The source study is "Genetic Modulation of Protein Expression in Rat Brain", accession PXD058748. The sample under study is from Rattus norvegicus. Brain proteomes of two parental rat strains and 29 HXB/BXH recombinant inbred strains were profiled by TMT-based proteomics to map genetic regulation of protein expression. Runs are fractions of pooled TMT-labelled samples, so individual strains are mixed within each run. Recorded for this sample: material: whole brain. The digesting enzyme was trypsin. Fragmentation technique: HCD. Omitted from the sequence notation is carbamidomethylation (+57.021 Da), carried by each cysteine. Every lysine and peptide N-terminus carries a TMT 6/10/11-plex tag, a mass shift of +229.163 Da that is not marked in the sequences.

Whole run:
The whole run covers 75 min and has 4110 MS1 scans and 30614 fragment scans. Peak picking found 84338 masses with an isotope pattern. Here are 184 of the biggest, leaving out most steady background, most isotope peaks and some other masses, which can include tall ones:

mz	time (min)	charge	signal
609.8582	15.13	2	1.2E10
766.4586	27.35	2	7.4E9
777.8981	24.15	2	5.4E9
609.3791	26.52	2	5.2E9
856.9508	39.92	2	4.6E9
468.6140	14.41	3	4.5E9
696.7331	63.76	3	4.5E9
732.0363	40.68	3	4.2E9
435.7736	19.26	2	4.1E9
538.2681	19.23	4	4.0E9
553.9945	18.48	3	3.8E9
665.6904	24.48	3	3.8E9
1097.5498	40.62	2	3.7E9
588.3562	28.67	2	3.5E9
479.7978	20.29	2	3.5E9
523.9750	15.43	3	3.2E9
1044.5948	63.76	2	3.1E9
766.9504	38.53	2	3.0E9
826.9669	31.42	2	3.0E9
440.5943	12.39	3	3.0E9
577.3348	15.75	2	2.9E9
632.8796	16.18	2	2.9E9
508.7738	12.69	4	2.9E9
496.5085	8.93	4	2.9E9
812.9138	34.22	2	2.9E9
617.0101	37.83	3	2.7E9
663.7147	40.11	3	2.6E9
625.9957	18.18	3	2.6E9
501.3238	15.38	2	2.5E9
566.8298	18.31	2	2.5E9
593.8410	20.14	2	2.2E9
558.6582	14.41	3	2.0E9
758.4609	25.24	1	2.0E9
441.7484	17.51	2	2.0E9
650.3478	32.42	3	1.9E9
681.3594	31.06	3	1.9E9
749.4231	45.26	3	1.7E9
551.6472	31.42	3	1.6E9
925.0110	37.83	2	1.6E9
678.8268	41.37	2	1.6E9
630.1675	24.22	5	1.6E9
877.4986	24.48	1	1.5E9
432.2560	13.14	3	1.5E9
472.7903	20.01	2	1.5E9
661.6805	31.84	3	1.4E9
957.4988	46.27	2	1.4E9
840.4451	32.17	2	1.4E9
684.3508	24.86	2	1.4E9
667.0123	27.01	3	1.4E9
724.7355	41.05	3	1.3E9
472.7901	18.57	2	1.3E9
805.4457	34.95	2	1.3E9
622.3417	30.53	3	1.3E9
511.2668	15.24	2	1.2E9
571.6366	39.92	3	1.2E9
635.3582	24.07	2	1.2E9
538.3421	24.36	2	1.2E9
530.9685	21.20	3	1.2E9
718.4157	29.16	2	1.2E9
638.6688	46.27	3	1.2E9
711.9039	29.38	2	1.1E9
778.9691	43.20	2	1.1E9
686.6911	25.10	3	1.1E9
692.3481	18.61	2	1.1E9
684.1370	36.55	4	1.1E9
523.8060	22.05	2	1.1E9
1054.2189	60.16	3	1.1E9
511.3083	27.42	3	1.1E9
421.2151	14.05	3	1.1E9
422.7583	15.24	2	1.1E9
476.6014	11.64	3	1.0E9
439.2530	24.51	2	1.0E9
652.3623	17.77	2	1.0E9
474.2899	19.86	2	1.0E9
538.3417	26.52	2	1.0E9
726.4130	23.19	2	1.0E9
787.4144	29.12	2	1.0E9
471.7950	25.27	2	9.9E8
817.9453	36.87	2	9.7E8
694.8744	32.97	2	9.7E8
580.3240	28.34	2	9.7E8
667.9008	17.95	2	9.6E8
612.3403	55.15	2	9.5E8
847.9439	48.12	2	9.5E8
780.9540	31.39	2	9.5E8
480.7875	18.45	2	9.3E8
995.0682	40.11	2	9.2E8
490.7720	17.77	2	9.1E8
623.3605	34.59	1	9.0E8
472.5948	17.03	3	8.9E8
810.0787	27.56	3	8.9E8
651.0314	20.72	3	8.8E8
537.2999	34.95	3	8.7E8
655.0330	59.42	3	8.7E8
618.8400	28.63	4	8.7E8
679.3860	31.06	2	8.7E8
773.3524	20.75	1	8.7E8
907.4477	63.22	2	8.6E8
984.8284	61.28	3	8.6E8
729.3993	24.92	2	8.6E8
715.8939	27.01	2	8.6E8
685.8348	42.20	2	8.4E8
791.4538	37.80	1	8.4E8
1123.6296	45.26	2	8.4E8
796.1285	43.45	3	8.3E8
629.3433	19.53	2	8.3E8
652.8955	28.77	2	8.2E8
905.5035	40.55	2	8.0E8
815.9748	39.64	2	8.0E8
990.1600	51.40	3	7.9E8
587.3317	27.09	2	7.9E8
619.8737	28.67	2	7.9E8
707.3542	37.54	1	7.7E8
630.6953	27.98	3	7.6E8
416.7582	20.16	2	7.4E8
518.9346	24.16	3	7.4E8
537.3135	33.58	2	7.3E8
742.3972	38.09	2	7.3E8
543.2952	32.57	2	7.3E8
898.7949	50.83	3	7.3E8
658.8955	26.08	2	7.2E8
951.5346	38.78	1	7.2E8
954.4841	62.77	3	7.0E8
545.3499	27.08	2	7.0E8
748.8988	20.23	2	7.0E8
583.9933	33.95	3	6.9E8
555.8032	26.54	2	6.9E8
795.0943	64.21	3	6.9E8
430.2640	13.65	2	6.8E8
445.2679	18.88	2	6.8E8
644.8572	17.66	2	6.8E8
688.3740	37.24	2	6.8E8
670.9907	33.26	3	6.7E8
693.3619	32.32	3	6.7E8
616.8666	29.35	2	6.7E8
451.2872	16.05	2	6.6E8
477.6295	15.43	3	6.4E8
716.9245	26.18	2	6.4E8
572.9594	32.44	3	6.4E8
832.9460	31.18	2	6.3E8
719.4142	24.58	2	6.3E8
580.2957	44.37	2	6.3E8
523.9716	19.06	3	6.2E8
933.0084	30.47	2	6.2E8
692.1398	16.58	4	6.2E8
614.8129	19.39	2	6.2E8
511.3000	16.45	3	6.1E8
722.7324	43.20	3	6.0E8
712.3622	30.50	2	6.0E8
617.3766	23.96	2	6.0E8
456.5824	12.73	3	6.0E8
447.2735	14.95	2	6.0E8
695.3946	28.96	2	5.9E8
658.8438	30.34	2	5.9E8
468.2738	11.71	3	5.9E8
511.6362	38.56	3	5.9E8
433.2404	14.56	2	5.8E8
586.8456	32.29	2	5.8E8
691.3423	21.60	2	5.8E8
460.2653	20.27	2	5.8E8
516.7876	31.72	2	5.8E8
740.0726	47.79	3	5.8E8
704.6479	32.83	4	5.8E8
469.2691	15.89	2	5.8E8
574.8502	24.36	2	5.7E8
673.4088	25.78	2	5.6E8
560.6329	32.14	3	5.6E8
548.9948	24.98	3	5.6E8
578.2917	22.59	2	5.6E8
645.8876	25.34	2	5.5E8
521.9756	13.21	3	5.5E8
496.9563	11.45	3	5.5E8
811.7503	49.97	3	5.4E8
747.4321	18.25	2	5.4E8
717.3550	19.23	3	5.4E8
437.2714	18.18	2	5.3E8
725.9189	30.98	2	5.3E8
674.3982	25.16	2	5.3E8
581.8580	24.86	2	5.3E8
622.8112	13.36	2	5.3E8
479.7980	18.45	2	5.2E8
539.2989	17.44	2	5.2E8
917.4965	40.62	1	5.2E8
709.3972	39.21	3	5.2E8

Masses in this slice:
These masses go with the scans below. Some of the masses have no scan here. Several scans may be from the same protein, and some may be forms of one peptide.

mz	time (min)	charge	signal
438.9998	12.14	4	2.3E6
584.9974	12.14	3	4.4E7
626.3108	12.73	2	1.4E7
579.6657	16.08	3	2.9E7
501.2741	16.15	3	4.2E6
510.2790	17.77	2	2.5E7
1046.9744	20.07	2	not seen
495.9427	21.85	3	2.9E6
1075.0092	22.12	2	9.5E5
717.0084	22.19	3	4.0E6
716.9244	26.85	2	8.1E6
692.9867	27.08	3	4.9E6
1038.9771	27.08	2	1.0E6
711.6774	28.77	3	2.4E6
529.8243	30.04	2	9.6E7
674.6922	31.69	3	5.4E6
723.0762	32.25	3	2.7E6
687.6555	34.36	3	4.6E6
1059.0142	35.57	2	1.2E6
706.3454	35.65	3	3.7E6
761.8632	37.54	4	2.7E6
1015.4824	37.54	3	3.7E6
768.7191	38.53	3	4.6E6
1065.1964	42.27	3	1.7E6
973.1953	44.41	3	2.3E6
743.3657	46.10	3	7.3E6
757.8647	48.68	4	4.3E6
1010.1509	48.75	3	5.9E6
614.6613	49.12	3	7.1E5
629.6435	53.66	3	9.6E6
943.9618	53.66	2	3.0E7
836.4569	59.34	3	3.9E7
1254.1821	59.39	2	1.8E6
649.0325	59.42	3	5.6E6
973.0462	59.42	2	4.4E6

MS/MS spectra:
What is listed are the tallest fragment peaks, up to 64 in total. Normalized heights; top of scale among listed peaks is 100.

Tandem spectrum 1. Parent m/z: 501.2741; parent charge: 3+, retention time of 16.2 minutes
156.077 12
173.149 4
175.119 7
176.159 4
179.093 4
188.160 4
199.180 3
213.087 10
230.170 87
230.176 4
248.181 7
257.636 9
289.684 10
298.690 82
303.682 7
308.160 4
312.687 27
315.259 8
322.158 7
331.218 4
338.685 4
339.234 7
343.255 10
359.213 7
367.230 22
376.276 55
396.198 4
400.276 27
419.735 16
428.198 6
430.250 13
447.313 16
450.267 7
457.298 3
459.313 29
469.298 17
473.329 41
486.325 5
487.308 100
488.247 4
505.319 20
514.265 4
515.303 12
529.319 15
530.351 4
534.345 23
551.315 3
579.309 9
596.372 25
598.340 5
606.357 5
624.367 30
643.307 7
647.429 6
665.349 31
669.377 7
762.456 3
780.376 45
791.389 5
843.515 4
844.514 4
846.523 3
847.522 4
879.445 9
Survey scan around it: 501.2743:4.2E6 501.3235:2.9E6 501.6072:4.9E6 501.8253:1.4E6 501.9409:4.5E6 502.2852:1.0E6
Proposed sequence: HM(+15.99)EPDLSAK
ID confidence: 99%
Alternative assignments: nothing close
From: Evolutionarily conserved signaling intermediate in Toll pathway, mitochondrial (Ecsit, Q5XIC2)
What each peak is: {"whole tag": 230.170, "b2++": 257.636, "b3++": 322.158, "a1": 339.234, "b1": 367.230, "y1": 376.276, "b5++": 428.198, "y2": 447.313, "b2-CH4SO": 450.267, "b2": 514.265, "y3": 534.345, "b3-CH4SO": 579.309, "b3": 643.307, "y4": 647.429, "y5": 762.456, "b5-CH4SO": 791.389}
Another precursor seems to contribute: IGSHVDCEK [z=3] - b2 400.276, b3 487.308, y2 505.319, b4 624.367, y3 665.349, y4 780.376, y5 879.445

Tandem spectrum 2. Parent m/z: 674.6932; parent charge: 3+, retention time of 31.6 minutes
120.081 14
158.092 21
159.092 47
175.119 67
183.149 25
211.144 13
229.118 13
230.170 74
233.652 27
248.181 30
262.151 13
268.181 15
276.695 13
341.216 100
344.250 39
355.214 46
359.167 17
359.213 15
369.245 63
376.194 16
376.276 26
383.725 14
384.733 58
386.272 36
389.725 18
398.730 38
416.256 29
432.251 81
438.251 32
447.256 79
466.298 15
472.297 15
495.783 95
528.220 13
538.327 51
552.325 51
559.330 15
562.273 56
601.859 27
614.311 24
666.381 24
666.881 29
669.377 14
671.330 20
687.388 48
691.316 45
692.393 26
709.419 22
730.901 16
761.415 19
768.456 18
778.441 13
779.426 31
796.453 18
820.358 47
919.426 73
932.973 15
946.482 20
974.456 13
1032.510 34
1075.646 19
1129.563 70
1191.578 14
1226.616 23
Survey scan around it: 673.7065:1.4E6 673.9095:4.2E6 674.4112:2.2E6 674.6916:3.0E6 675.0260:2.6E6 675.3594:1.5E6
Proposed sequence: RPPESPPIVEEWNSR
ID confidence: 99%
Alternative assignments: nothing close
From: RNA guanine-7 methyltransferase activating subunit (Ramac, D4AD33)
What each peak is: {"y1-NH3": 158.092, "immonium W": 159.092, "y1": 175.119, "int PI-CO": 183.149, "int PI": 211.144, "int VE": 229.118, "whole tag": 230.170, "b2-NH3++": 233.652, "y2": 262.151, "b4++": 355.214, "y3-NH3": 359.167, "y3": 376.194, "b1": 386.272, "b5-H2O++": 389.725, "b5++": 398.730, "b6-H2O++": 438.251, "b6++": 447.256, "b2-NH3": 466.298, "b7++": 495.783, "b8++": 552.325, "y4": 562.273, "b9++": 601.859, "b10++": 666.381, "b10++ M+1": 666.881, "y5": 691.316, "b4-NH3": 692.393, "b4": 709.419, "b11++": 730.901, "a5": 768.456, "b5-H2O": 778.441, "b5-NH3": 779.426, "b5": 796.453, "y6": 820.358, "y7": 919.426, "y8": 1032.510, "y9": 1129.563, "y10": 1226.616}

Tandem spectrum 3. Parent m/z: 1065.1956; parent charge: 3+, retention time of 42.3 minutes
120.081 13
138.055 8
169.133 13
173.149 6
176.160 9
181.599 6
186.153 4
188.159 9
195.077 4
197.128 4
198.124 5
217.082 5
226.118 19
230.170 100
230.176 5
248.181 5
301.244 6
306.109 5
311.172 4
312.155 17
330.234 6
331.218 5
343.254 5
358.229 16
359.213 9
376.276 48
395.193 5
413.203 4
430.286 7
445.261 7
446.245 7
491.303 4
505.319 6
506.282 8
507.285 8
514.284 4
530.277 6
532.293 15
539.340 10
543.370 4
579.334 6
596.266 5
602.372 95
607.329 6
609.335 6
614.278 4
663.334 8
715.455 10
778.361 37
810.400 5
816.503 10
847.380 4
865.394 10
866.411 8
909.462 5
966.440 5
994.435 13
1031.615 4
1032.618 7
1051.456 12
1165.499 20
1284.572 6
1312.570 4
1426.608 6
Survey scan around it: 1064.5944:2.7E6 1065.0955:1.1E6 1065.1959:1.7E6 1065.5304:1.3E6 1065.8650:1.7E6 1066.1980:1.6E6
Proposed sequence: QSSMDSEGNFNPQPVDTSNITIPEK
ID confidence: 99%
Alternative assignments: nothing close
From: Ryanodine receptor 2 (Ryr2, B0LPN4)
What each peak is: {"immonium F": 120.081, "int PV-CO": 169.133, "int PV": 197.128, "int PQ-CO": 198.124, "int SE": 217.082, "int PQ": 226.118, "whole tag": 230.170, "int PVD": 312.155, "a1": 330.234, "b1": 358.229, "y1": 376.276, "int PVDT": 413.203, "b2": 445.261, "y2": 505.319, "b3-H2O": 514.284, "b3": 532.293, "y3": 602.372, "int PVDTSN": 614.278, "b4": 663.334, "y4": 715.455, "b5": 778.361, "y5": 816.503, "b6-H2O": 847.380, "b6": 865.394, "a7": 966.440, "b7": 994.435, "b8": 1051.456, "b9": 1165.499, "a10": 1284.572, "b10": 1312.570, "b11": 1426.608}

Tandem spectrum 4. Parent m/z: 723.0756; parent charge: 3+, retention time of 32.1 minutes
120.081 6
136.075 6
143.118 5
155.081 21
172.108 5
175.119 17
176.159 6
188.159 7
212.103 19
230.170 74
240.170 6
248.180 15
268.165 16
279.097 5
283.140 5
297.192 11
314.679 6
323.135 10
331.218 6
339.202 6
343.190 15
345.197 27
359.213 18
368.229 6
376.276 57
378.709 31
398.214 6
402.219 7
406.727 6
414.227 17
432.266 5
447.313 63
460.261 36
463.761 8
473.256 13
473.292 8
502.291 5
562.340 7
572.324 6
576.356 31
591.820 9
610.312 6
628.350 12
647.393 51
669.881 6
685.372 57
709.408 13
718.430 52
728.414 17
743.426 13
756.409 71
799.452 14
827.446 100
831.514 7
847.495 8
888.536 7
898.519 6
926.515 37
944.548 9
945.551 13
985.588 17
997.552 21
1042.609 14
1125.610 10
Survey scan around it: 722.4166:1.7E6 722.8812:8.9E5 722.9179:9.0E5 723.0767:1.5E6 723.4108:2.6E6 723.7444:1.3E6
Proposed sequence: ETPAGAAVAQGPGLAAEAK
ID confidence: 99%
Alternative assignments: nothing close
From: Death-inducer obliterator 1 (Dido1, A0A8I5ZXE0)
What each peak is: {"int GP": 155.081, "int GPG": 212.103, "whole tag": 230.170, "int PGL": 268.165, "int QGP": 283.140, "a1": 331.218, "int PGLA": 339.202, "b1": 359.213, "y1": 376.276, "a2": 432.266, "y2": 447.313, "b2": 460.261, "y3": 576.356, "b4": 628.350, "y4": 647.393, "b5": 685.372, "y5": 718.430, "a6": 728.414, "b6": 756.409, "a7": 799.452, "b7": 827.446, "y6": 831.514, "y7": 888.536, "a8": 898.519, "b8": 926.515, "y8": 985.588, "b9": 997.552, "y9": 1042.609, "b10": 1125.610}

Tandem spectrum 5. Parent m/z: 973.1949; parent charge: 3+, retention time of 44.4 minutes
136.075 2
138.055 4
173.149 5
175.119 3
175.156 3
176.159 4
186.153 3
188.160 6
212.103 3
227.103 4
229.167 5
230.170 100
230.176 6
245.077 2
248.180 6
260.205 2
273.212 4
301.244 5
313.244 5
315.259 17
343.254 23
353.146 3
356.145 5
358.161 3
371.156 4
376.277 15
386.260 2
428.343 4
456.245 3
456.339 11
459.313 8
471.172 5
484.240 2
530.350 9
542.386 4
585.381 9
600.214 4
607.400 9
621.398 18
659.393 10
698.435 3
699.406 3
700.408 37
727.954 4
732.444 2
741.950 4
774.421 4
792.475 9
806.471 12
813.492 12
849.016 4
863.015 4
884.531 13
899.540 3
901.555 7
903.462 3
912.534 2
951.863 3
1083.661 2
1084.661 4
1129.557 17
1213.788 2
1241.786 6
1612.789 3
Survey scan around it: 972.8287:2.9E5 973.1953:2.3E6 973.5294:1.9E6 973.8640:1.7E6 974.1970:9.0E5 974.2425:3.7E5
Proposed sequence: LIEDLAKPGSELPEEDEAM(+15.99)K
ID confidence: 99%
Alternative assignments: nothing close
From: Ryanodine receptor 2 (Ryr2, B0LPN4)
What each peak is: {"whole tag": 230.170, "a1": 315.259, "b1": 343.254, "int PEE": 356.145, "int IED": 358.161, "int PGSE": 371.156, "y1": 376.277, "a2": 428.343, "b2": 456.339, "y2-CH4SO": 459.313, "int PEED": 471.172, "int PGSEL": 484.240, "y3-CH4SO": 530.350, "int LAK": 542.386, "b3": 585.381, "int PEEDE": 600.214, "b7++": 621.398, "y4-CH4SO": 659.393, "b9++": 698.435, "b4": 700.408, "b10++": 741.950, "y5-CH4SO": 774.421, "b11++": 806.471, "b5": 813.492, "b12++": 863.015, "b6": 884.531, "y6-CH4SO": 903.462, "p-CH4SO+++": 951.863, "y8-CH4SO": 1129.557, "a7": 1213.788, "b7": 1241.786, "y13-CH4SO": 1612.789}

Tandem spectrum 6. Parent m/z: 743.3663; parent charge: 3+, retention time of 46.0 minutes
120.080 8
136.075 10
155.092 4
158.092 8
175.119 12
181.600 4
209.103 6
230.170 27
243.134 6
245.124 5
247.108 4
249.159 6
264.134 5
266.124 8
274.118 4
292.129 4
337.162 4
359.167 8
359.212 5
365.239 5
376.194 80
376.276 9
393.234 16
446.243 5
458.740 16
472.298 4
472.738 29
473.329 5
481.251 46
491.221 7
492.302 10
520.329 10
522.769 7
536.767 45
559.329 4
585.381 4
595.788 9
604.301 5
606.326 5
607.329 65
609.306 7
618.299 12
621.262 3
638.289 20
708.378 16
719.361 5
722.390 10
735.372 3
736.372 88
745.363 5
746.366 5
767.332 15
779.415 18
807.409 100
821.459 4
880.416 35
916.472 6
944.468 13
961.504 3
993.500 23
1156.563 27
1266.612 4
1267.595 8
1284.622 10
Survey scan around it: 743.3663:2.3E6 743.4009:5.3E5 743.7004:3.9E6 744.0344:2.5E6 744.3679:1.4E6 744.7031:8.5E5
Proposed sequence: YVDEAHQYILEFDGGSR
ID confidence: 99%
Alternative assignments: nothing close
From: Ryanodine receptor 2 (Ryr2, B0LPN4)
What each peak is: {"immonium F": 120.080, "immonium Y": 136.075, "y1-NH3": 158.092, "y1": 175.119, "int AH": 209.103, "whole tag": 230.170, "int LE": 243.134, "y2-NH3": 245.124, "int QY-CO": 264.134, "int HQ": 266.124, "int QY": 292.129, "int AHQ": 337.162, "y4-NH3": 359.167, "a1": 365.239, "y4": 376.194, "b1": 393.234, "b6++": 472.738, "y5": 491.221, "b2": 492.302, "b7++": 536.767, "b3": 607.329, "b8++": 618.299, "y6-NH3": 621.262, "y6": 638.289, "a4": 708.378, "b4": 736.372, "y7": 767.332, "a5": 779.415, "b5": 807.409, "y8": 880.416, "a6": 916.472, "b6": 944.468, "y9": 993.500, "y10": 1156.563, "y11-H2O": 1266.612, "y11-NH3": 1267.595, "y11": 1284.622}

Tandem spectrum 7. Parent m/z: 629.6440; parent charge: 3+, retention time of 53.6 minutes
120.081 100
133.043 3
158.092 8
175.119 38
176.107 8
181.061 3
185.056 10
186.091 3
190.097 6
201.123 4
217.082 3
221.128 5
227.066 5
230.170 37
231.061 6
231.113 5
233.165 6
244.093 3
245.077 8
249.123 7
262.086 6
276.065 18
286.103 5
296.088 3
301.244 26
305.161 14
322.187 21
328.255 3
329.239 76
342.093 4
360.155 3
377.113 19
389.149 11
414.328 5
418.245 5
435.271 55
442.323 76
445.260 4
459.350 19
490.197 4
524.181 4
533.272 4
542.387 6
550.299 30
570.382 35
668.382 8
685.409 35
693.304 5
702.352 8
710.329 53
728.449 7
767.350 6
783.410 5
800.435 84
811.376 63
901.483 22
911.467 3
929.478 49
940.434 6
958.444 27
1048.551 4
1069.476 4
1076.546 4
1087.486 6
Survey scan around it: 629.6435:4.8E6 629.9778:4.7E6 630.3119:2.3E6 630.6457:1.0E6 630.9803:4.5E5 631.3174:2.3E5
Proposed sequence: VLQDDEFTCDLFR
ID confidence: 99%
Alternative assignments: nothing close
From: Ryanodine receptor 2 (Ryr2, B0LPN4)
What each peak is: {"immonium F": 120.081, "immonium C(cam)": 133.043, "y1-NH3": 158.092, "y1": 175.119, "int DE-CO": 217.082, "int FT-CO": 221.128, "int DE-H2O": 227.066, "whole tag": 230.170, "int DD": 231.061, "int FT-H2O": 231.113, "int QD": 244.093, "int DE": 245.077, "int FT": 249.123, "int TC": 262.086, "int CD": 276.065, "a1": 301.244, "y2-NH3": 305.161, "y2": 322.187, "b1": 329.239, "int TCD": 377.113, "int CDL": 389.149, "a2": 414.328, "y3-NH3": 418.245, "y3": 435.271, "b2": 442.323, "int TCDL": 490.197, "int FTCD": 524.181, "y4-NH3": 533.272, "a3": 542.387, "y4": 550.299, "b3": 570.382, "b4-NH3": 668.382, "b4": 685.409, "y5-NH3": 693.304, "y5": 710.329, "b5-NH3": 783.410, "b5": 800.435, "y6": 811.376, "a6": 901.483, "b6-H2O": 911.467, "b6": 929.478, "y7-H2O": 940.434, "y7": 958.444, "a7": 1048.551, "y8-H2O": 1069.476, "b7": 1076.546, "y8": 1087.486}

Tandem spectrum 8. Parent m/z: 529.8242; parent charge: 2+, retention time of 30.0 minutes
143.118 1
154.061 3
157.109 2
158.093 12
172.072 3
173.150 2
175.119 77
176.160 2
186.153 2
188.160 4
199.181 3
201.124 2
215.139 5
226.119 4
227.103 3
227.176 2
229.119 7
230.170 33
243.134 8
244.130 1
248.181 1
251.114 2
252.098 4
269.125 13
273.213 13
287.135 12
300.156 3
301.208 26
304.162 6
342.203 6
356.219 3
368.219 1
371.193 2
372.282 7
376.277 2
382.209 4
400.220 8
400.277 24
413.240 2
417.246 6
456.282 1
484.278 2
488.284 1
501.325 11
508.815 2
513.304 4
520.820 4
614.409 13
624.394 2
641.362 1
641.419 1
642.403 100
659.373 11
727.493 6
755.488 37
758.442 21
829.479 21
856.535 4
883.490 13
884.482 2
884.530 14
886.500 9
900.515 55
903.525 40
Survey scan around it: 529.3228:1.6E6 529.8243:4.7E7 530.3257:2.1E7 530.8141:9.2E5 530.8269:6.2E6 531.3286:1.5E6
Proposed sequence: AVELLER
ID confidence: 55%
Alternative assignments: AVEILER, 35%
Mass alone cannot separate the I and L versions.
From: Protein lin-7 homolog B (Lin7b, Q9Z252)
What each peak is, assuming the first: {"y1-H2O": 157.109, "y1-NH3": 158.093, "y1": 175.119, "int LL-CO": 199.181, "int VE-CO": 201.124, "int EL-CO": 215.139, "int LL": 227.176, "int VE": 229.119, "whole tag": 230.170, "int EL": 243.134, "a1": 273.213, "y2-NH3": 287.135, "b1": 301.208, "y2": 304.162, "int VEL": 342.203, "int ELL": 356.219, "a2": 372.282, "y3-NH3": 400.220, "b2": 400.277, "y3": 417.246, "a3": 501.325, "y4-NH3": 513.304, "p-H2O++": 520.820, "a4": 614.409, "b4-H2O": 624.394, "y5-H2O": 641.362, "b4": 642.403, "y5": 659.373, "a5": 727.493, "b5": 755.488, "y6": 758.442, "a6": 856.535, "b6": 884.530}

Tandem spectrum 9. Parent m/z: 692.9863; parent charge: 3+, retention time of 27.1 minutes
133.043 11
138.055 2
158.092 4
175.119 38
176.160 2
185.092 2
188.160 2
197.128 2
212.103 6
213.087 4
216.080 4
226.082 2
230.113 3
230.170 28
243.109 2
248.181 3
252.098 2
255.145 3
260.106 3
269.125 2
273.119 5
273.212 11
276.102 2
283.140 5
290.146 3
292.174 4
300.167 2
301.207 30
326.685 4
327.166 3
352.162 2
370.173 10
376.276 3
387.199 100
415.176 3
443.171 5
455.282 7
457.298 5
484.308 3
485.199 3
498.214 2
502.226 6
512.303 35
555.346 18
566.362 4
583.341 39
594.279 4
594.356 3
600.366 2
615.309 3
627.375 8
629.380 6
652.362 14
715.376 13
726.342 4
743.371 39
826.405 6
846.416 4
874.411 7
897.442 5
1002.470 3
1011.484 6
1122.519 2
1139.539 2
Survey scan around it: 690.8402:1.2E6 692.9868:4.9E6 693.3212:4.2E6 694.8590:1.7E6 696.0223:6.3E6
Proposed sequence: APGGACMQNAM(+15.99)QLDPDR
ID confidence: 90%
Alternative assignments: APGGACM(+15.99)QNAMQLDPDR, 10%
The peaks do not settle the modification site.
From: ADP-ribosylhydrolase ARH1 (Adprh, Q02589)
What each peak is, assuming the first: {"immonium C(cam)": 133.043, "y1-NH3": 158.092, "y1": 175.119, "int DP-CO": 185.092, "int PGG": 212.103, "int DP": 213.087, "whole tag": 230.170, "int QN": 243.109, "int MQ": 260.106, "y2-NH3": 273.119, "a1": 273.212, "int M(+15.99)Q": 276.102, "int PGGA": 283.140, "y2": 290.146, "b1": 301.207, "y3-NH3": 370.173, "y3": 387.199, "int PGGAC": 443.171, "b3": 455.282, "a4": 484.308, "y4-NH3": 485.199, "y4": 502.226, "b4": 512.303, "a5": 555.346, "b5": 583.341, "y5": 615.309, "a6": 715.376, "y6-NH3": 726.342, "b6": 743.371, "y7-CH4SO": 826.405, "a7": 846.416, "b7": 874.411, "y8-CH4SO": 897.442, "b8": 1002.470, "y9-CH4SO": 1011.484, "y10-CH4SO": 1139.539}

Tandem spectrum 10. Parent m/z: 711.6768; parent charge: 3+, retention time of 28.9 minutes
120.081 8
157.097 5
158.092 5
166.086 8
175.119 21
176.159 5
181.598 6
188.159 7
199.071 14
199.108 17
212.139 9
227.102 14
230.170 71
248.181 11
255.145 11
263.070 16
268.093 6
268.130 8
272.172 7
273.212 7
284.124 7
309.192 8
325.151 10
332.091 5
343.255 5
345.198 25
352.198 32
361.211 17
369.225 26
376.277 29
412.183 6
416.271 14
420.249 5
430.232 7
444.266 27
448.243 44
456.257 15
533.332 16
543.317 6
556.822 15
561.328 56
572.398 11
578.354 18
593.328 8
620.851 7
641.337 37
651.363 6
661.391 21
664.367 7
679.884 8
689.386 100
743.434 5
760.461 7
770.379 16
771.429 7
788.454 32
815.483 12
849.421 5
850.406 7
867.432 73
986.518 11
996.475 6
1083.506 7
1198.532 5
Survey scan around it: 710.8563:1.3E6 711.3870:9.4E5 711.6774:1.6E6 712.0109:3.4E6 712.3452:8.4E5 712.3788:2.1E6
Proposed sequence: MSLQVM(+15.99)DSEPEGQSPPR
ID confidence: 99%
Alternative assignments: nothing close
From: Phospholipid phosphatase-related protein type 4 (Plppr4, Q7TMB7)
What each peak is: {"y1-NH3": 158.092, "y1": 175.119, "int EP-CO": 199.108, "int EP": 227.102, "whole tag": 230.170, "y2-NH3": 255.145, "int M(+15.99)D": 263.070, "y2": 272.172, "int PEG": 284.124, "y3-NH3": 352.198, "b1": 361.211, "y3": 369.225, "int PEGQ": 412.183, "a2": 420.249, "b2-H2O": 430.232, "b2": 448.243, "y4": 456.257, "a3": 533.332, "b3-H2O": 543.317, "b3": 561.328, "y6": 641.337, "a4": 661.391, "b4": 689.386, "a5": 760.461, "y7": 770.379, "b5-NH3": 771.429, "b5": 788.454, "y8-H2O": 849.421, "y8-NH3": 850.406, "y8": 867.432, "b7-CH4SO": 986.518, "y9": 996.475, "y10": 1083.506, "y11": 1198.532}

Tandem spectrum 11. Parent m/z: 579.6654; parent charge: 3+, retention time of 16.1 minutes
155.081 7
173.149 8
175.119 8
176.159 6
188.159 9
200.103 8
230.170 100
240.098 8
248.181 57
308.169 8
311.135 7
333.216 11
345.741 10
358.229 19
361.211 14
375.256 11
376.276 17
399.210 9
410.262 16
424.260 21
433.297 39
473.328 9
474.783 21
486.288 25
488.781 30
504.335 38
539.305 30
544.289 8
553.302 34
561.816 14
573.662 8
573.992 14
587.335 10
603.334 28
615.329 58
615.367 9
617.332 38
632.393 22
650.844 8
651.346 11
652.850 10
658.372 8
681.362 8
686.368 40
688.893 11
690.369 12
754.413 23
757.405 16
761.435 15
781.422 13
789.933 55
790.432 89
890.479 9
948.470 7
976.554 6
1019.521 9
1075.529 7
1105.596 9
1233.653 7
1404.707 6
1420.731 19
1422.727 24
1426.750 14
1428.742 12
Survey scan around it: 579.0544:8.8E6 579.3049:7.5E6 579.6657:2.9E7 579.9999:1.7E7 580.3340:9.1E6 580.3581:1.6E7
Proposed sequence: MKEEEQAGK
ID confidence: 99%
Alternative assignments: nothing close
From: RWD domain-containing protein 1 (Rwdd1, Q99ND9)
What each peak is: {"whole tag": 230.170, "a1": 333.216, "b1": 361.211, "y1": 376.276, "b3++": 424.260, "y2": 433.297, "b4++": 488.781, "y3": 504.335, "b5++": 553.302, "p-H2O+++": 573.662, "p-NH3+++": 573.992, "y4-NH3": 615.367, "b6++": 617.332, "y4": 632.393, "b7++": 652.850, "b8++": 681.362, "y8++": 688.893, "y5": 761.435, "y6": 890.479, "b4": 976.554, "y7": 1019.521, "b5": 1105.596, "b6": 1233.653}

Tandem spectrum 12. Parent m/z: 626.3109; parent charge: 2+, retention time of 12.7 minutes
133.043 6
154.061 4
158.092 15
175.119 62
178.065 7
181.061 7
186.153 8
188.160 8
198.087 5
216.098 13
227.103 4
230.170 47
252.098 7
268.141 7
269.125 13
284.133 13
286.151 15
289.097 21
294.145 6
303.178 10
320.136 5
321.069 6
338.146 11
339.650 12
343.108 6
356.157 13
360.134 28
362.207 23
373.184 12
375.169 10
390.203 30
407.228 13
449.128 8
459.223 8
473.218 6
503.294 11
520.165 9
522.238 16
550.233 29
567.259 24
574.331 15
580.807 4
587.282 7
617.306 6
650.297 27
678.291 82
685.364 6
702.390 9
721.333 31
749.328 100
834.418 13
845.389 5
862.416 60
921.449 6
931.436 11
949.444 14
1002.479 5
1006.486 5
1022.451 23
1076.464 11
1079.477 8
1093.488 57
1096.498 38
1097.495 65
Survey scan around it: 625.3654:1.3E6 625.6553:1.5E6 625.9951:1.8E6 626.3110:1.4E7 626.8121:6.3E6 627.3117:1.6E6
Proposed sequence: CCQALSQR
ID confidence: 99%
Alternative assignments: nothing close
From: Metaxin 2 (Mtx2, A0A8I5ZX94)
What each peak is: {"immonium C(cam)": 133.043, "y1-NH3": 158.092, "y1": 175.119, "int SQ-H2O": 198.087, "int SQ": 216.098, "whole tag": 230.170, "y2-NH3": 286.151, "int CQ": 289.097, "y2": 303.178, "int CQA": 360.134, "a1": 362.207, "y3-NH3": 373.184, "b1": 390.203, "int CQAL": 473.218, "y4": 503.294, "a2": 522.238, "b2": 550.233, "y5": 574.331, "p-H2O++": 617.306, "a3": 650.297, "b3": 678.291, "y6-NH3": 685.364, "y6": 702.390, "a4": 721.333, "b4": 749.328, "a5": 834.418, "b5-NH3": 845.389, "b5": 862.416, "a6": 921.449, "b6-H2O": 931.436, "b6": 949.444}

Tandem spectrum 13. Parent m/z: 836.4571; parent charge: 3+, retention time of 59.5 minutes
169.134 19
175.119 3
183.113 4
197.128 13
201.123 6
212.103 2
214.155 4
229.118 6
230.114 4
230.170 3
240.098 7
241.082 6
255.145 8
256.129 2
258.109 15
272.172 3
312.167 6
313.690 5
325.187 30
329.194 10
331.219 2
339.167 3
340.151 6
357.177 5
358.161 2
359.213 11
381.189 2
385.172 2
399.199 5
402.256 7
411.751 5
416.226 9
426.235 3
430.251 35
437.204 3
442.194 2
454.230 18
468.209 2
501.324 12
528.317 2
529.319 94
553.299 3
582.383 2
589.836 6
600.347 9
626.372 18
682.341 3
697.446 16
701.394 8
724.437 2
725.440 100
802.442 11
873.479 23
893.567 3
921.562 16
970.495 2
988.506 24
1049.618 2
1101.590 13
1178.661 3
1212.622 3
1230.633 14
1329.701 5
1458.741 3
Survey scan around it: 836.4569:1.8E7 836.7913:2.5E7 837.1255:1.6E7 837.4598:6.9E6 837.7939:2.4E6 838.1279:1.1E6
Proposed sequence: EAVPVPVQEVEIDATTALSGPR
ID confidence: 95%
Alternative assignments: nothing close
From: NudC domain containing 3 (Nudcd3, A0A8I6A4I4)
What each peak is: {"int VP-CO": 169.134, "y1": 175.119, "int LS-H2O": 183.113, "int VP": 197.128, "int LS": 201.123, "int EV": 229.118, "int QE-CO": 230.114, "whole tag": 230.170, "int QE-H2O": 240.098, "y2-NH3": 255.145, "int QE": 258.109, "y2": 272.172, "y3-NH3": 312.167, "int PVQ": 325.187, "y3": 329.194, "a1": 331.219, "int VQE-H2O": 339.167, "int EVE-H2O": 340.151, "int VQE": 357.177, "int EVE": 358.161, "b1": 359.213, "y4-NH3": 399.199, "a2": 402.256, "y4": 416.226, "b2": 430.251, "int PVQE": 454.230, "a3": 501.324, "b3": 529.319, "int PVQEV": 553.299, "y6": 600.347, "b4": 626.372, "int PVQEVE": 682.341, "a5": 697.446, "y7": 701.394, "b5": 725.440, "y8": 802.442, "y9": 873.479, "a7": 893.567, "b7": 921.562, "y10-H2O": 970.495, "y10": 988.506, "b8": 1049.618, "y11": 1101.590, "b9": 1178.661, "y12-H2O": 1212.622, "y12": 1230.633, "y13": 1329.701, "y14": 1458.741}

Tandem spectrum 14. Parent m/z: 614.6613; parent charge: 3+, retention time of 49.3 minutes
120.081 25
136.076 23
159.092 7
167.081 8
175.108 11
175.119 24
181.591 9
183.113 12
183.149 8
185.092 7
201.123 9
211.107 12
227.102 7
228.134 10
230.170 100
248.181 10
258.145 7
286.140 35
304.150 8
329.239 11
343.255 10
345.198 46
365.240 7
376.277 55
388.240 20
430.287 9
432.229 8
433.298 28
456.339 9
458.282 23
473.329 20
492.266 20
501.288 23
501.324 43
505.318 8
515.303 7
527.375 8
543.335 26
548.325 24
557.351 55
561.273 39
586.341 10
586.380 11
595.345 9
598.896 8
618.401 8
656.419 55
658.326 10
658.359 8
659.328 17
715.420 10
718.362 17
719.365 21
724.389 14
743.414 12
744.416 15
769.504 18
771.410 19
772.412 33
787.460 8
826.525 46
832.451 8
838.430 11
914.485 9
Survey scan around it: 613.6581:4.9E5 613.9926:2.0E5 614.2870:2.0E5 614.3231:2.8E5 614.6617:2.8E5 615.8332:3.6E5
Proposed sequence: AFFENAAEDLEK
ID confidence: 80%
Alternative assignments: nothing close
From: a variant or close relative of Ryanodine receptor 2 (Ryr2, B0LPN4), if the peptide is right
What each peak is: {"immonium F": 120.081, "whole tag": 230.170, "y1": 376.277, "y2": 505.318, "b3": 595.345, "y3": 618.401, "y4-H2O": 715.420, "b4": 724.389, "b5": 838.430}

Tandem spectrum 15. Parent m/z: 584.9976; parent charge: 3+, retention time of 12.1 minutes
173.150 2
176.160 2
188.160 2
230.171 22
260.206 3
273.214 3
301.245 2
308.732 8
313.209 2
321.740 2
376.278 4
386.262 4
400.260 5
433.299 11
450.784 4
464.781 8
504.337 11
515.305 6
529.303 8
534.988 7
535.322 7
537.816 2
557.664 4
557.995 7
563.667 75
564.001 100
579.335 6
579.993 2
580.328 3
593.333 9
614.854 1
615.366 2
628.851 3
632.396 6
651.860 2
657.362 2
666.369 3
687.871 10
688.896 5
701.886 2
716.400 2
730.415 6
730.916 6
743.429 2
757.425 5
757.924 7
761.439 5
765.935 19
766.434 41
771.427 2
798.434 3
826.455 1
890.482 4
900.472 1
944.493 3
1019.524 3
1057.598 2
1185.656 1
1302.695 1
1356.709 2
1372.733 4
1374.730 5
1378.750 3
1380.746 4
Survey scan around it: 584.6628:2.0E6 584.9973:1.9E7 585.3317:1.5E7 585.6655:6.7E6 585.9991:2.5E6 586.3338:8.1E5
Compared with scan 11, the neutral mass is about 16.00 Da heavier. Shared peaks include that scan's y1, y2, y3, y4, y5, y6, y7 and y8++.
Proposed sequence: M(+15.99)KEEEQAGK
ID confidence: 90%
Alternative assignments: nothing close
From: RWD domain-containing protein 1 (Rwdd1, Q99ND9)
What each peak is: {"whole tag": 230.171, "y1": 376.278, "y2": 433.299, "y3": 504.337, "p-CH4SO+++": 563.667, "p-CH4SO+++ M+1": 564.001, "y4-NH3": 615.366, "y4": 632.396, "y8++": 688.896, "y5-H2O": 743.429, "y5": 761.439, "y6": 890.482, "y7": 1019.524, "b5-CH4SO": 1057.598, "b6-CH4SO": 1185.656}

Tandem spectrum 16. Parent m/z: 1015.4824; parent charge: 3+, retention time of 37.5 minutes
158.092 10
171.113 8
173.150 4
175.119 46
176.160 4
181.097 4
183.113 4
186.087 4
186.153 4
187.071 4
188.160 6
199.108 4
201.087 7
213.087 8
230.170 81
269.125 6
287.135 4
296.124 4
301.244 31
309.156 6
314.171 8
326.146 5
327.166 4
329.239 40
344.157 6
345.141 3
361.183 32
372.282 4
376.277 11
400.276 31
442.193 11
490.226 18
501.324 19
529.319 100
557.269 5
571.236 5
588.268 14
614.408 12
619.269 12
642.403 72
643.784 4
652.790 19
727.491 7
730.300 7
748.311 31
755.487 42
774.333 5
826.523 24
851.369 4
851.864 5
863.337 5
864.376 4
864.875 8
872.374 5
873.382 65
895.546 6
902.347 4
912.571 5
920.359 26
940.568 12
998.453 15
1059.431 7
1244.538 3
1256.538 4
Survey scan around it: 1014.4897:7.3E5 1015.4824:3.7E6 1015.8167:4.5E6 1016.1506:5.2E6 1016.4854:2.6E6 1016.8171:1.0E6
Proposed sequence: VAELLANM(+15.99)PDPTQDEVRGDEEEGER
ID confidence: 99%
Alternative assignments: nothing close
From: Ryanodine receptor 2 (Ryr2, B0LPN4)
What each peak is: {"y1-NH3": 158.092, "int PT-CO": 171.113, "y1": 175.119, "y3++": 181.097, "int AN": 186.087, "int EG": 187.071, "int PT": 199.108, "int AE": 201.087, "int PD": 213.087, "whole tag": 230.170, "y2-NH3": 287.135, "a1": 301.244, "int PTQ-H2O": 309.156, "int AEL": 314.171, "int PTQ": 327.166, "b1": 329.239, "y3-NH3": 344.157, "int TQD": 345.141, "y3": 361.183, "a2": 372.282, "b2": 400.276, "int DPTQ": 442.193, "y4": 490.226, "a3": 501.324, "b3": 529.319, "int PTQDE": 571.236, "y10++": 588.268, "a4": 614.408, "y5": 619.269, "b4": 642.403, "y11-H2O++": 643.784, "y11++": 652.790, "a5": 727.491, "y6-H2O": 730.300, "y6": 748.311, "b5": 755.487, "y13++": 774.333, "b6": 826.523, "y7": 863.337, "y15-H2O++": 864.376, "y15-NH3++": 864.875, "y15++": 873.382, "y8-H2O": 902.347, "a7": 912.571, "y8": 920.359, "b7": 940.568, "y9-NH3": 1059.431}

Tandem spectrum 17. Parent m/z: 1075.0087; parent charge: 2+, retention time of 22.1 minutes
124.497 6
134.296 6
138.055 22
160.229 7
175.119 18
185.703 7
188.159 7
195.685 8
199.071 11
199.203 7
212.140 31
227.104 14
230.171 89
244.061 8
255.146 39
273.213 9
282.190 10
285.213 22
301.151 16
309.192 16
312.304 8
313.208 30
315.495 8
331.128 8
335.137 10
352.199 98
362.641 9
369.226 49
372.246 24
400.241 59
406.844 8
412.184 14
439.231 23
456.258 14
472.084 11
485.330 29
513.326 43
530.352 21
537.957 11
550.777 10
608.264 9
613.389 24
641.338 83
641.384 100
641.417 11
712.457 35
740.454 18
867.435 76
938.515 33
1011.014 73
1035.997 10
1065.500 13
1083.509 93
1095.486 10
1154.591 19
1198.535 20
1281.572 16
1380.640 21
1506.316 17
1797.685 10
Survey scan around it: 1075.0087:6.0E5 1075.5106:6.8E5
Relative to scan 10, the neutral mass is about 15.99 Da heavier. Shared peaks include that scan's y1, y3, y4, y6, y8, y10 and y11.
Proposed sequence: M(+15.99)SLQVM(+15.99)DSEPEGQSPPR
ID confidence: 90%
Alternative assignments: nothing close
From: Phospholipid phosphatase-related protein type 4 (Plppr4, Q7TMB7)
What each peak is: {"y1": 175.119, "whole tag": 230.171, "y2-NH3": 255.146, "y3-NH3": 352.199, "y3": 369.226, "b2-CH4SO": 400.241, "int PEGQ": 412.184, "y4-NH3": 439.231, "y4": 456.258, "b3-CH4SO": 513.326, "y6": 641.338, "b4-CH4SO": 641.384, "b5-CH4SO": 740.454, "y8": 867.435, "y10-H2O": 1065.500, "y10": 1083.509, "y11": 1198.535, "y12-CH4SO": 1281.572, "y13-CH4SO": 1380.640}

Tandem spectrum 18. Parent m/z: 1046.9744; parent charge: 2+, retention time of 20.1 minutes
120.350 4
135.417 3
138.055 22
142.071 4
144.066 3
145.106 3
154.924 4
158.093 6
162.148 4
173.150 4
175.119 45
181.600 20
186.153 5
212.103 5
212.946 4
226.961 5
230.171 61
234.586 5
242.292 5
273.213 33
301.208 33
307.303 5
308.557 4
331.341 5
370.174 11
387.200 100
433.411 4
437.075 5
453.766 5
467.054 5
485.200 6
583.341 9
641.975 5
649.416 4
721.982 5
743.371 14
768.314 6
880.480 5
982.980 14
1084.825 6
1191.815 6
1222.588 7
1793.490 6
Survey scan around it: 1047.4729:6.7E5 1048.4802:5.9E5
Against scan 9, the neutral mass is about 16.00 Da heavier. Recurring here: scan 9's b1, b5, b6, y1 and y3.
Proposed sequence: APGGACM(+15.99)QNAM(+15.99)QLDPDR
ID confidence: 90%
Alternative assignments: nothing close
From: ADP-ribosylhydrolase ARH1 (Adprh, Q02589)
What each peak is: {"y1-NH3": 158.093, "y1": 175.119, "int PGG": 212.103, "whole tag": 230.171, "a1": 273.213, "b1": 301.208, "y3-NH3": 370.174, "y3": 387.200, "y4-NH3": 485.200, "b5": 583.341, "b6": 743.371}

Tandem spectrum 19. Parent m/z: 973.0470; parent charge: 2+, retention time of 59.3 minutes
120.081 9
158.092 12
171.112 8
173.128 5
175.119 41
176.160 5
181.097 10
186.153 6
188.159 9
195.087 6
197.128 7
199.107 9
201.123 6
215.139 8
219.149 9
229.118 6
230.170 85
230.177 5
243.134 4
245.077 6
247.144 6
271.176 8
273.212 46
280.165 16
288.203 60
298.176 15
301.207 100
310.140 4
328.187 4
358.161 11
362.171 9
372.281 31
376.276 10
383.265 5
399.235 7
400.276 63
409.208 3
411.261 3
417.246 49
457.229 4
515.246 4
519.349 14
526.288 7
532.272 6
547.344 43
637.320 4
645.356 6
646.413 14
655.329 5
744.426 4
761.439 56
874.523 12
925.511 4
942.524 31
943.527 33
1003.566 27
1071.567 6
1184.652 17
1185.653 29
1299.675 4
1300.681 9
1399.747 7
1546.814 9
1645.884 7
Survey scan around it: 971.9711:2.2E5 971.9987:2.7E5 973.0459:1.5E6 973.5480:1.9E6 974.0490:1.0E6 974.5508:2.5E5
Proposed sequence: AVFVDLEPTVIDEIR
ID confidence: 99%
Alternative assignments: nothing close
From: Tubulin alpha-4A chain (Tuba4a, Q5XIF6)
What each peak is: {"immonium F": 120.081, "y1-NH3": 158.092, "int PT-CO": 171.112, "int TV-CO": 173.128, "y1": 175.119, "int PT-H2O": 181.097, "int PT": 199.107, "int TV": 201.123, "int LE-CO": 215.139, "int VF-CO": 219.149, "int DL": 229.118, "whole tag": 230.170, "int LE": 243.134, "int DE": 245.077, "int VF": 247.144, "y2-NH3": 271.176, "a1": 273.212, "int PTV-H2O": 280.165, "y2": 288.203, "int PTV": 298.176, "b1": 301.207, "int VDL": 328.187, "int DLE": 358.161, "int FVD": 362.171, "a2": 372.281, "y3-H2O": 399.235, "b2": 400.276, "int PTVI": 411.261, "y3": 417.246, "int VDLE": 457.229, "y4-NH3": 515.246, "a3": 519.349, "int PTVID": 526.288, "y4": 532.272, "b3": 547.344, "y5": 645.356, "b4": 646.413, "int PTVIDE": 655.329, "y6": 744.426, "b5": 761.439, "b6": 874.523, "y8": 942.524, "y8 M+1": 943.527, "b7": 1003.566, "y9": 1071.567, "y10": 1184.652, "y11": 1299.675}

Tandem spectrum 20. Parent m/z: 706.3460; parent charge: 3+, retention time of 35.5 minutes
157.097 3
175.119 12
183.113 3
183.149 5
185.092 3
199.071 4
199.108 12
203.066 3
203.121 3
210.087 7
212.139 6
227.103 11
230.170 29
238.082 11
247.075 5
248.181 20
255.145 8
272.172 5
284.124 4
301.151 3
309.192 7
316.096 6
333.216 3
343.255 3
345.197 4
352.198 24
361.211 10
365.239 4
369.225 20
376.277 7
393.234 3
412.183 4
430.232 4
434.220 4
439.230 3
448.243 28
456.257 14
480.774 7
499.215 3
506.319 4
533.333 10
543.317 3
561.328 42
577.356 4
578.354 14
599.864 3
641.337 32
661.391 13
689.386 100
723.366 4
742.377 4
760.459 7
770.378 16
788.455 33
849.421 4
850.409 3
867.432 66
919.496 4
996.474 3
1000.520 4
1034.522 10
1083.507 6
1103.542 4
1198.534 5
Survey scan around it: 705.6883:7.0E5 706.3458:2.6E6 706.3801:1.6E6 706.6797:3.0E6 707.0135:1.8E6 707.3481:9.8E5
Against scan 10, this peptide measures about 15.99 Da lighter. Recurring here: that scan's y3, y4, y6, y7, y8, y9, y10 and y11.
Proposed sequence: MSLQVMDSEPEGQSPPR
ID confidence: 99%
Alternative assignments: nothing close
From: Phospholipid phosphatase-related protein type 4 (Plppr4, Q7TMB7)
What each peak is: {"int SP-CO": 157.097, "y1": 175.119, "int SP": 185.092, "int EP-CO": 199.108, "int DS": 203.066, "int EP": 227.103, "whole tag": 230.170, "int MD": 247.075, "y2-NH3": 255.145, "y2": 272.172, "int PEG": 284.124, "a1": 333.216, "y3-NH3": 352.198, "b1": 361.211, "y3": 369.225, "int PEGQ": 412.183, "b2-H2O": 430.232, "y8++": 434.220, "y4-NH3": 439.230, "b2": 448.243, "y4": 456.257, "int PEGQS": 499.215, "a3": 533.333, "b3-H2O": 543.317, "b3": 561.328, "y6": 641.337, "a4": 661.391, "b4": 689.386, "a5": 760.459, "y7": 770.378, "b5": 788.455, "y8-H2O": 849.421, "y8-NH3": 850.409, "y8": 867.432, "b6": 919.496, "y9": 996.474, "b7": 1034.522, "y10": 1083.507, "b8-H2O": 1103.542, "y11": 1198.534}

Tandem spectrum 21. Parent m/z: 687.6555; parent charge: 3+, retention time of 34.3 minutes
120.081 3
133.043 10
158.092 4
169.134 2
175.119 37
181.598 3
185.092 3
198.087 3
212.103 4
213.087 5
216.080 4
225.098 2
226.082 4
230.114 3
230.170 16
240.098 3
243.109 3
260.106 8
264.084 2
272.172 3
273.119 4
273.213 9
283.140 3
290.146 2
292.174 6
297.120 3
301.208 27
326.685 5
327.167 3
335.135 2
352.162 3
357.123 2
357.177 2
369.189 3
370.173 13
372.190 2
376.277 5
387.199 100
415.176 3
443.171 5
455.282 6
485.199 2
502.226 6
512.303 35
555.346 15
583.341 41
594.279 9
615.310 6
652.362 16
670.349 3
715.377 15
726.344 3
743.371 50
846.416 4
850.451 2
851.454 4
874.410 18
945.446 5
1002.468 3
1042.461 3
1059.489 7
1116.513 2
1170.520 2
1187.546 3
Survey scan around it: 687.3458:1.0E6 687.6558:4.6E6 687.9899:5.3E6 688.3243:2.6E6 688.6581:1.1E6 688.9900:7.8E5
Compared with scan 9, the neutral mass is about 15.99 Da lighter. Recurring here: scan 9's b6, b7, b8, y1, y2, y3, y4 and y5.
Proposed sequence: APGGACMQNAMQLDPDR
ID confidence: 99%
Alternative assignments: nothing close
From: ADP-ribosylhydrolase ARH1 (Adprh, Q02589)
What each peak is: {"immonium C(cam)": 133.043, "y1-NH3": 158.092, "y1": 175.119, "int DP-CO": 185.092, "int PGG": 212.103, "int DP": 213.087, "whole tag": 230.170, "int QN": 243.109, "int MQ": 260.106, "y2-NH3": 273.119, "a1": 273.213, "int PGGA": 283.140, "y2": 290.146, "b1": 301.208, "int QLD": 357.177, "y3-H2O": 369.189, "y3-NH3": 370.173, "y6++": 372.190, "y3": 387.199, "int PGGAC": 443.171, "b3": 455.282, "y4-NH3": 485.199, "y4": 502.226, "b4": 512.303, "a5": 555.346, "b5": 583.341, "y10++": 594.279, "y5": 615.310, "a6": 715.377, "y6-NH3": 726.344, "b6": 743.371, "a7": 846.416, "b7": 874.410, "y8": 945.446, "b8": 1002.468, "y9-NH3": 1042.461, "y9": 1059.489, "b9": 1116.513, "b10-NH3": 1170.520, "b10": 1187.546}

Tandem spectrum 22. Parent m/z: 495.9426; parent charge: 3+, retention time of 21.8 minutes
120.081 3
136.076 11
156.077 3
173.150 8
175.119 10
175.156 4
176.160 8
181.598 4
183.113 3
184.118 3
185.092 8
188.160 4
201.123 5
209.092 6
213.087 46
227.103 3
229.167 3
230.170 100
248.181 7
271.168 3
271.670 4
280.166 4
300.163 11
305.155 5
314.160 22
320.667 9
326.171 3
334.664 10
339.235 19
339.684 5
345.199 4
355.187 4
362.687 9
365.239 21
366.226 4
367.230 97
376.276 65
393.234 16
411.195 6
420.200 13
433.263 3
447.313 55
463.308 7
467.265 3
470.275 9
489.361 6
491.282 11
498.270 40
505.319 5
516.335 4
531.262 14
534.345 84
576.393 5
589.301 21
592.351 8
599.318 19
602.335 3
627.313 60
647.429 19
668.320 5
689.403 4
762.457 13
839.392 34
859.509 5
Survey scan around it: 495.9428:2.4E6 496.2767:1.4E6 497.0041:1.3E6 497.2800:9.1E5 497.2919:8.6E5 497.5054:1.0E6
Against scan 1, this peptide measures about 15.99 Da lighter. The peaks in common include that scan's b1, y1, y2, y3, y4 and y5. Shifted by that mass, divided by the ion's charge: scan 1's b2 to 498.270, b3 to 627.313, b3++ to 314.160, b5++ to 420.200.
Proposed sequence: HMEPDLSAK
ID confidence: 99%
Alternative assignments: nothing close
From: Evolutionarily conserved signaling intermediate in Toll pathway, mitochondrial (Ecsit, Q5XIC2)
What each peak is: {"int LS-H2O": 183.113, "b1++": 184.118, "int PD-CO": 185.092, "int LS": 201.123, "int EP-H2O": 209.092, "int PD": 213.087, "int EP": 227.103, "whole tag": 230.170, "b3-H2O++": 305.155, "b3++": 314.160, "int PDL": 326.171, "a1": 339.235, "b4++": 362.687, "b1": 367.230, "y1": 376.276, "b5-H2O++": 411.195, "b5++": 420.200, "y2": 447.313, "a2": 470.275, "b2": 498.270, "y3-H2O": 516.335, "y3": 534.345, "a3": 599.318, "b3": 627.313, "y4": 647.429, "y5": 762.457, "b5": 839.392, "y6": 859.509}

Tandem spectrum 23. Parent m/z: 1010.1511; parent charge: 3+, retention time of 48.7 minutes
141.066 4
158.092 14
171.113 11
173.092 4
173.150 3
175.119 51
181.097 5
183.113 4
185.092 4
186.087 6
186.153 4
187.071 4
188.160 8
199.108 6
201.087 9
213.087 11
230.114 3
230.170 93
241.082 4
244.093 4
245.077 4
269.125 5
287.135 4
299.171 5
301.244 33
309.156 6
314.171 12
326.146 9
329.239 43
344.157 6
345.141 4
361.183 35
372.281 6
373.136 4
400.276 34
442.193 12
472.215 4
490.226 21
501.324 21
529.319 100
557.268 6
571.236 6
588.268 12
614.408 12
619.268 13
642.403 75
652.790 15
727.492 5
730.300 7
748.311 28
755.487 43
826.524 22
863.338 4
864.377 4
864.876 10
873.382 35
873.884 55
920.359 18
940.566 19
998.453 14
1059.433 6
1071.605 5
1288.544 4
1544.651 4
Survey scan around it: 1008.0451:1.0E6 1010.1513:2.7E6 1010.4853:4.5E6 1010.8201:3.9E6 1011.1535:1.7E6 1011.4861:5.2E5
Against scan 16, the neutral mass is about 15.99 Da lighter. Shared peaks include scan 16's y4, y5, y6, y7, y8, y10++, y11++ and y15++.
Proposed sequence: VAELLANMPDPTQDEVRGDEEEGER
ID confidence: 99%
Alternative assignments: nothing close
From: Ryanodine receptor 2 (Ryr2, B0LPN4)
What each peak is: {"y1-NH3": 158.092, "int PT-CO": 171.113, "int AE-CO": 173.092, "y1": 175.119, "y3++": 181.097, "int PD-CO": 185.092, "int AN": 186.087, "int EG": 187.071, "int PT": 199.108, "int AE": 201.087, "int PD": 213.087, "int TQ": 230.114, "whole tag": 230.170, "int QD": 244.093, "int DE": 245.077, "y2-NH3": 287.135, "int LAN": 299.171, "a1": 301.244, "int AEL": 314.171, "b1": 329.239, "y3-NH3": 344.157, "int TQD": 345.141, "y3": 361.183, "a2": 372.281, "int QDE": 373.136, "b2": 400.276, "int DPTQ": 442.193, "y4-H2O": 472.215, "y4": 490.226, "a3": 501.324, "b3": 529.319, "int PTQDE": 571.236, "y10++": 588.268, "a4": 614.408, "y5": 619.268, "b4": 642.403, "y11++": 652.790, "a5": 727.492, "y6-H2O": 730.300, "y6": 748.311, "b5": 755.487, "b6": 826.524, "y7": 863.338, "y15-H2O++": 864.377, "y15-NH3++": 864.876, "y15++": 873.382, "y15++ M+1": 873.884, "y8": 920.359, "b7": 940.566, "y9-NH3": 1059.433, "b8": 1071.605}

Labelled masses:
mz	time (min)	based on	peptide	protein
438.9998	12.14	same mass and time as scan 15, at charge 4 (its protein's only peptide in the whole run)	M(+15.99)KEEEQAGK	Rwdd1 (rests on one peptide)
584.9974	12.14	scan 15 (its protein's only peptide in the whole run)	M(+15.99)KEEEQAGK	Rwdd1 (rests on one peptide)
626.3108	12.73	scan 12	CCQALSQR	Mtx2
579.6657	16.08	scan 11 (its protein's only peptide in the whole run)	MKEEEQAGK	Rwdd1 (rests on one peptide)
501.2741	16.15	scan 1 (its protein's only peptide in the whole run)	HM(+15.99)EPDLSAK	Ecsit (rests on one peptide)
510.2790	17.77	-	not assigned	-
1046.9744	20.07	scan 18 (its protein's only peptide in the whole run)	APGGACM(+15.99)QNAM(+15.99)QLDPDR	Adprh (rests on one peptide)
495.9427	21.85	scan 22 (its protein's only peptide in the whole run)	HMEPDLSAK	Ecsit (rests on one peptide)
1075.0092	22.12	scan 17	M(+15.99)SLQVM(+15.99)DSEPEGQSPPR	Plppr4
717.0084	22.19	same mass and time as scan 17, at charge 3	M(+15.99)SLQVM(+15.99)DSEPEGQSPPR	Plppr4
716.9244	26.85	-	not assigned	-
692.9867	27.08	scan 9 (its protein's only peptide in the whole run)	APGGACMQNAM(+15.99)QLDPDR (site uncertain)	Adprh (rests on one peptide)
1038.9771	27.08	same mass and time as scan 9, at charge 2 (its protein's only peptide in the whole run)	APGGACMQNAM(+15.99)QLDPDR (site uncertain)	Adprh (rests on one peptide)
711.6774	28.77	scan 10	MSLQVM(+15.99)DSEPEGQSPPR	Plppr4
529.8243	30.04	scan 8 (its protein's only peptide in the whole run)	AVELLER (I or L uncertain)	Lin7b (rests on one peptide)
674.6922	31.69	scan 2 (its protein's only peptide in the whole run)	RPPESPPIVEEWNSR	Ramac (rests on one peptide)
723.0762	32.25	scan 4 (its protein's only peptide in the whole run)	ETPAGAAVAQGPGLAAEAK	Dido1 (rests on one peptide)
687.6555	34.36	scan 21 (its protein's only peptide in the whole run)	APGGACMQNAMQLDPDR	Adprh (rests on one peptide)
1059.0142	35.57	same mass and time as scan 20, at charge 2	MSLQVMDSEPEGQSPPR	Plppr4
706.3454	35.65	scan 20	MSLQVMDSEPEGQSPPR	Plppr4
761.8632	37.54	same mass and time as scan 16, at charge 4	VAELLANM(+15.99)PDPTQDEVRGDEEEGER	Ryr2
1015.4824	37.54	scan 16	VAELLANM(+15.99)PDPTQDEVRGDEEEGER	Ryr2
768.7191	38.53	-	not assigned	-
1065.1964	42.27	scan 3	QSSMDSEGNFNPQPVDTSNITIPEK	Ryr2
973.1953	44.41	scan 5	LIEDLAKPGSELPEEDEAM(+15.99)K	Ryr2
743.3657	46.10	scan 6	YVDEAHQYILEFDGGSR	Ryr2
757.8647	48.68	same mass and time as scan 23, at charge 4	VAELLANMPDPTQDEVRGDEEEGER	Ryr2
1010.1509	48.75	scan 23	VAELLANMPDPTQDEVRGDEEEGER	Ryr2
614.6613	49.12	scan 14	AFFENAAEDLEK (uncertain)	a variant or close relative of Ryr2, if the peptide is right
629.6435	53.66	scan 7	VLQDDEFTCDLFR	Ryr2
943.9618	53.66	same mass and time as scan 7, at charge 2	VLQDDEFTCDLFR	Ryr2
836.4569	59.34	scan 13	EAVPVPVQEVEIDATTALSGPR	Nudcd3
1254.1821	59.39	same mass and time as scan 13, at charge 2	EAVPVPVQEVEIDATTALSGPR	Nudcd3
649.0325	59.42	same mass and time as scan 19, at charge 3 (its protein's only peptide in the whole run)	AVFVDLEPTVIDEIR	Tuba4a (rests on one peptide)
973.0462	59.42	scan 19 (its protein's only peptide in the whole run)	AVFVDLEPTVIDEIR	Tuba4a (rests on one peptide)

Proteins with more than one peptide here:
- Scans 3, 5, 6, 7, 16 and 23: 5 peptides of Ryanodine receptor 2 (Ryr2, B0LPN4). These scans cover residues 2684-2708, 2924-2940, 3620-3639, 3817-3829 and 4315-4339 of its 4955 residues. Scan 14 may belong here too.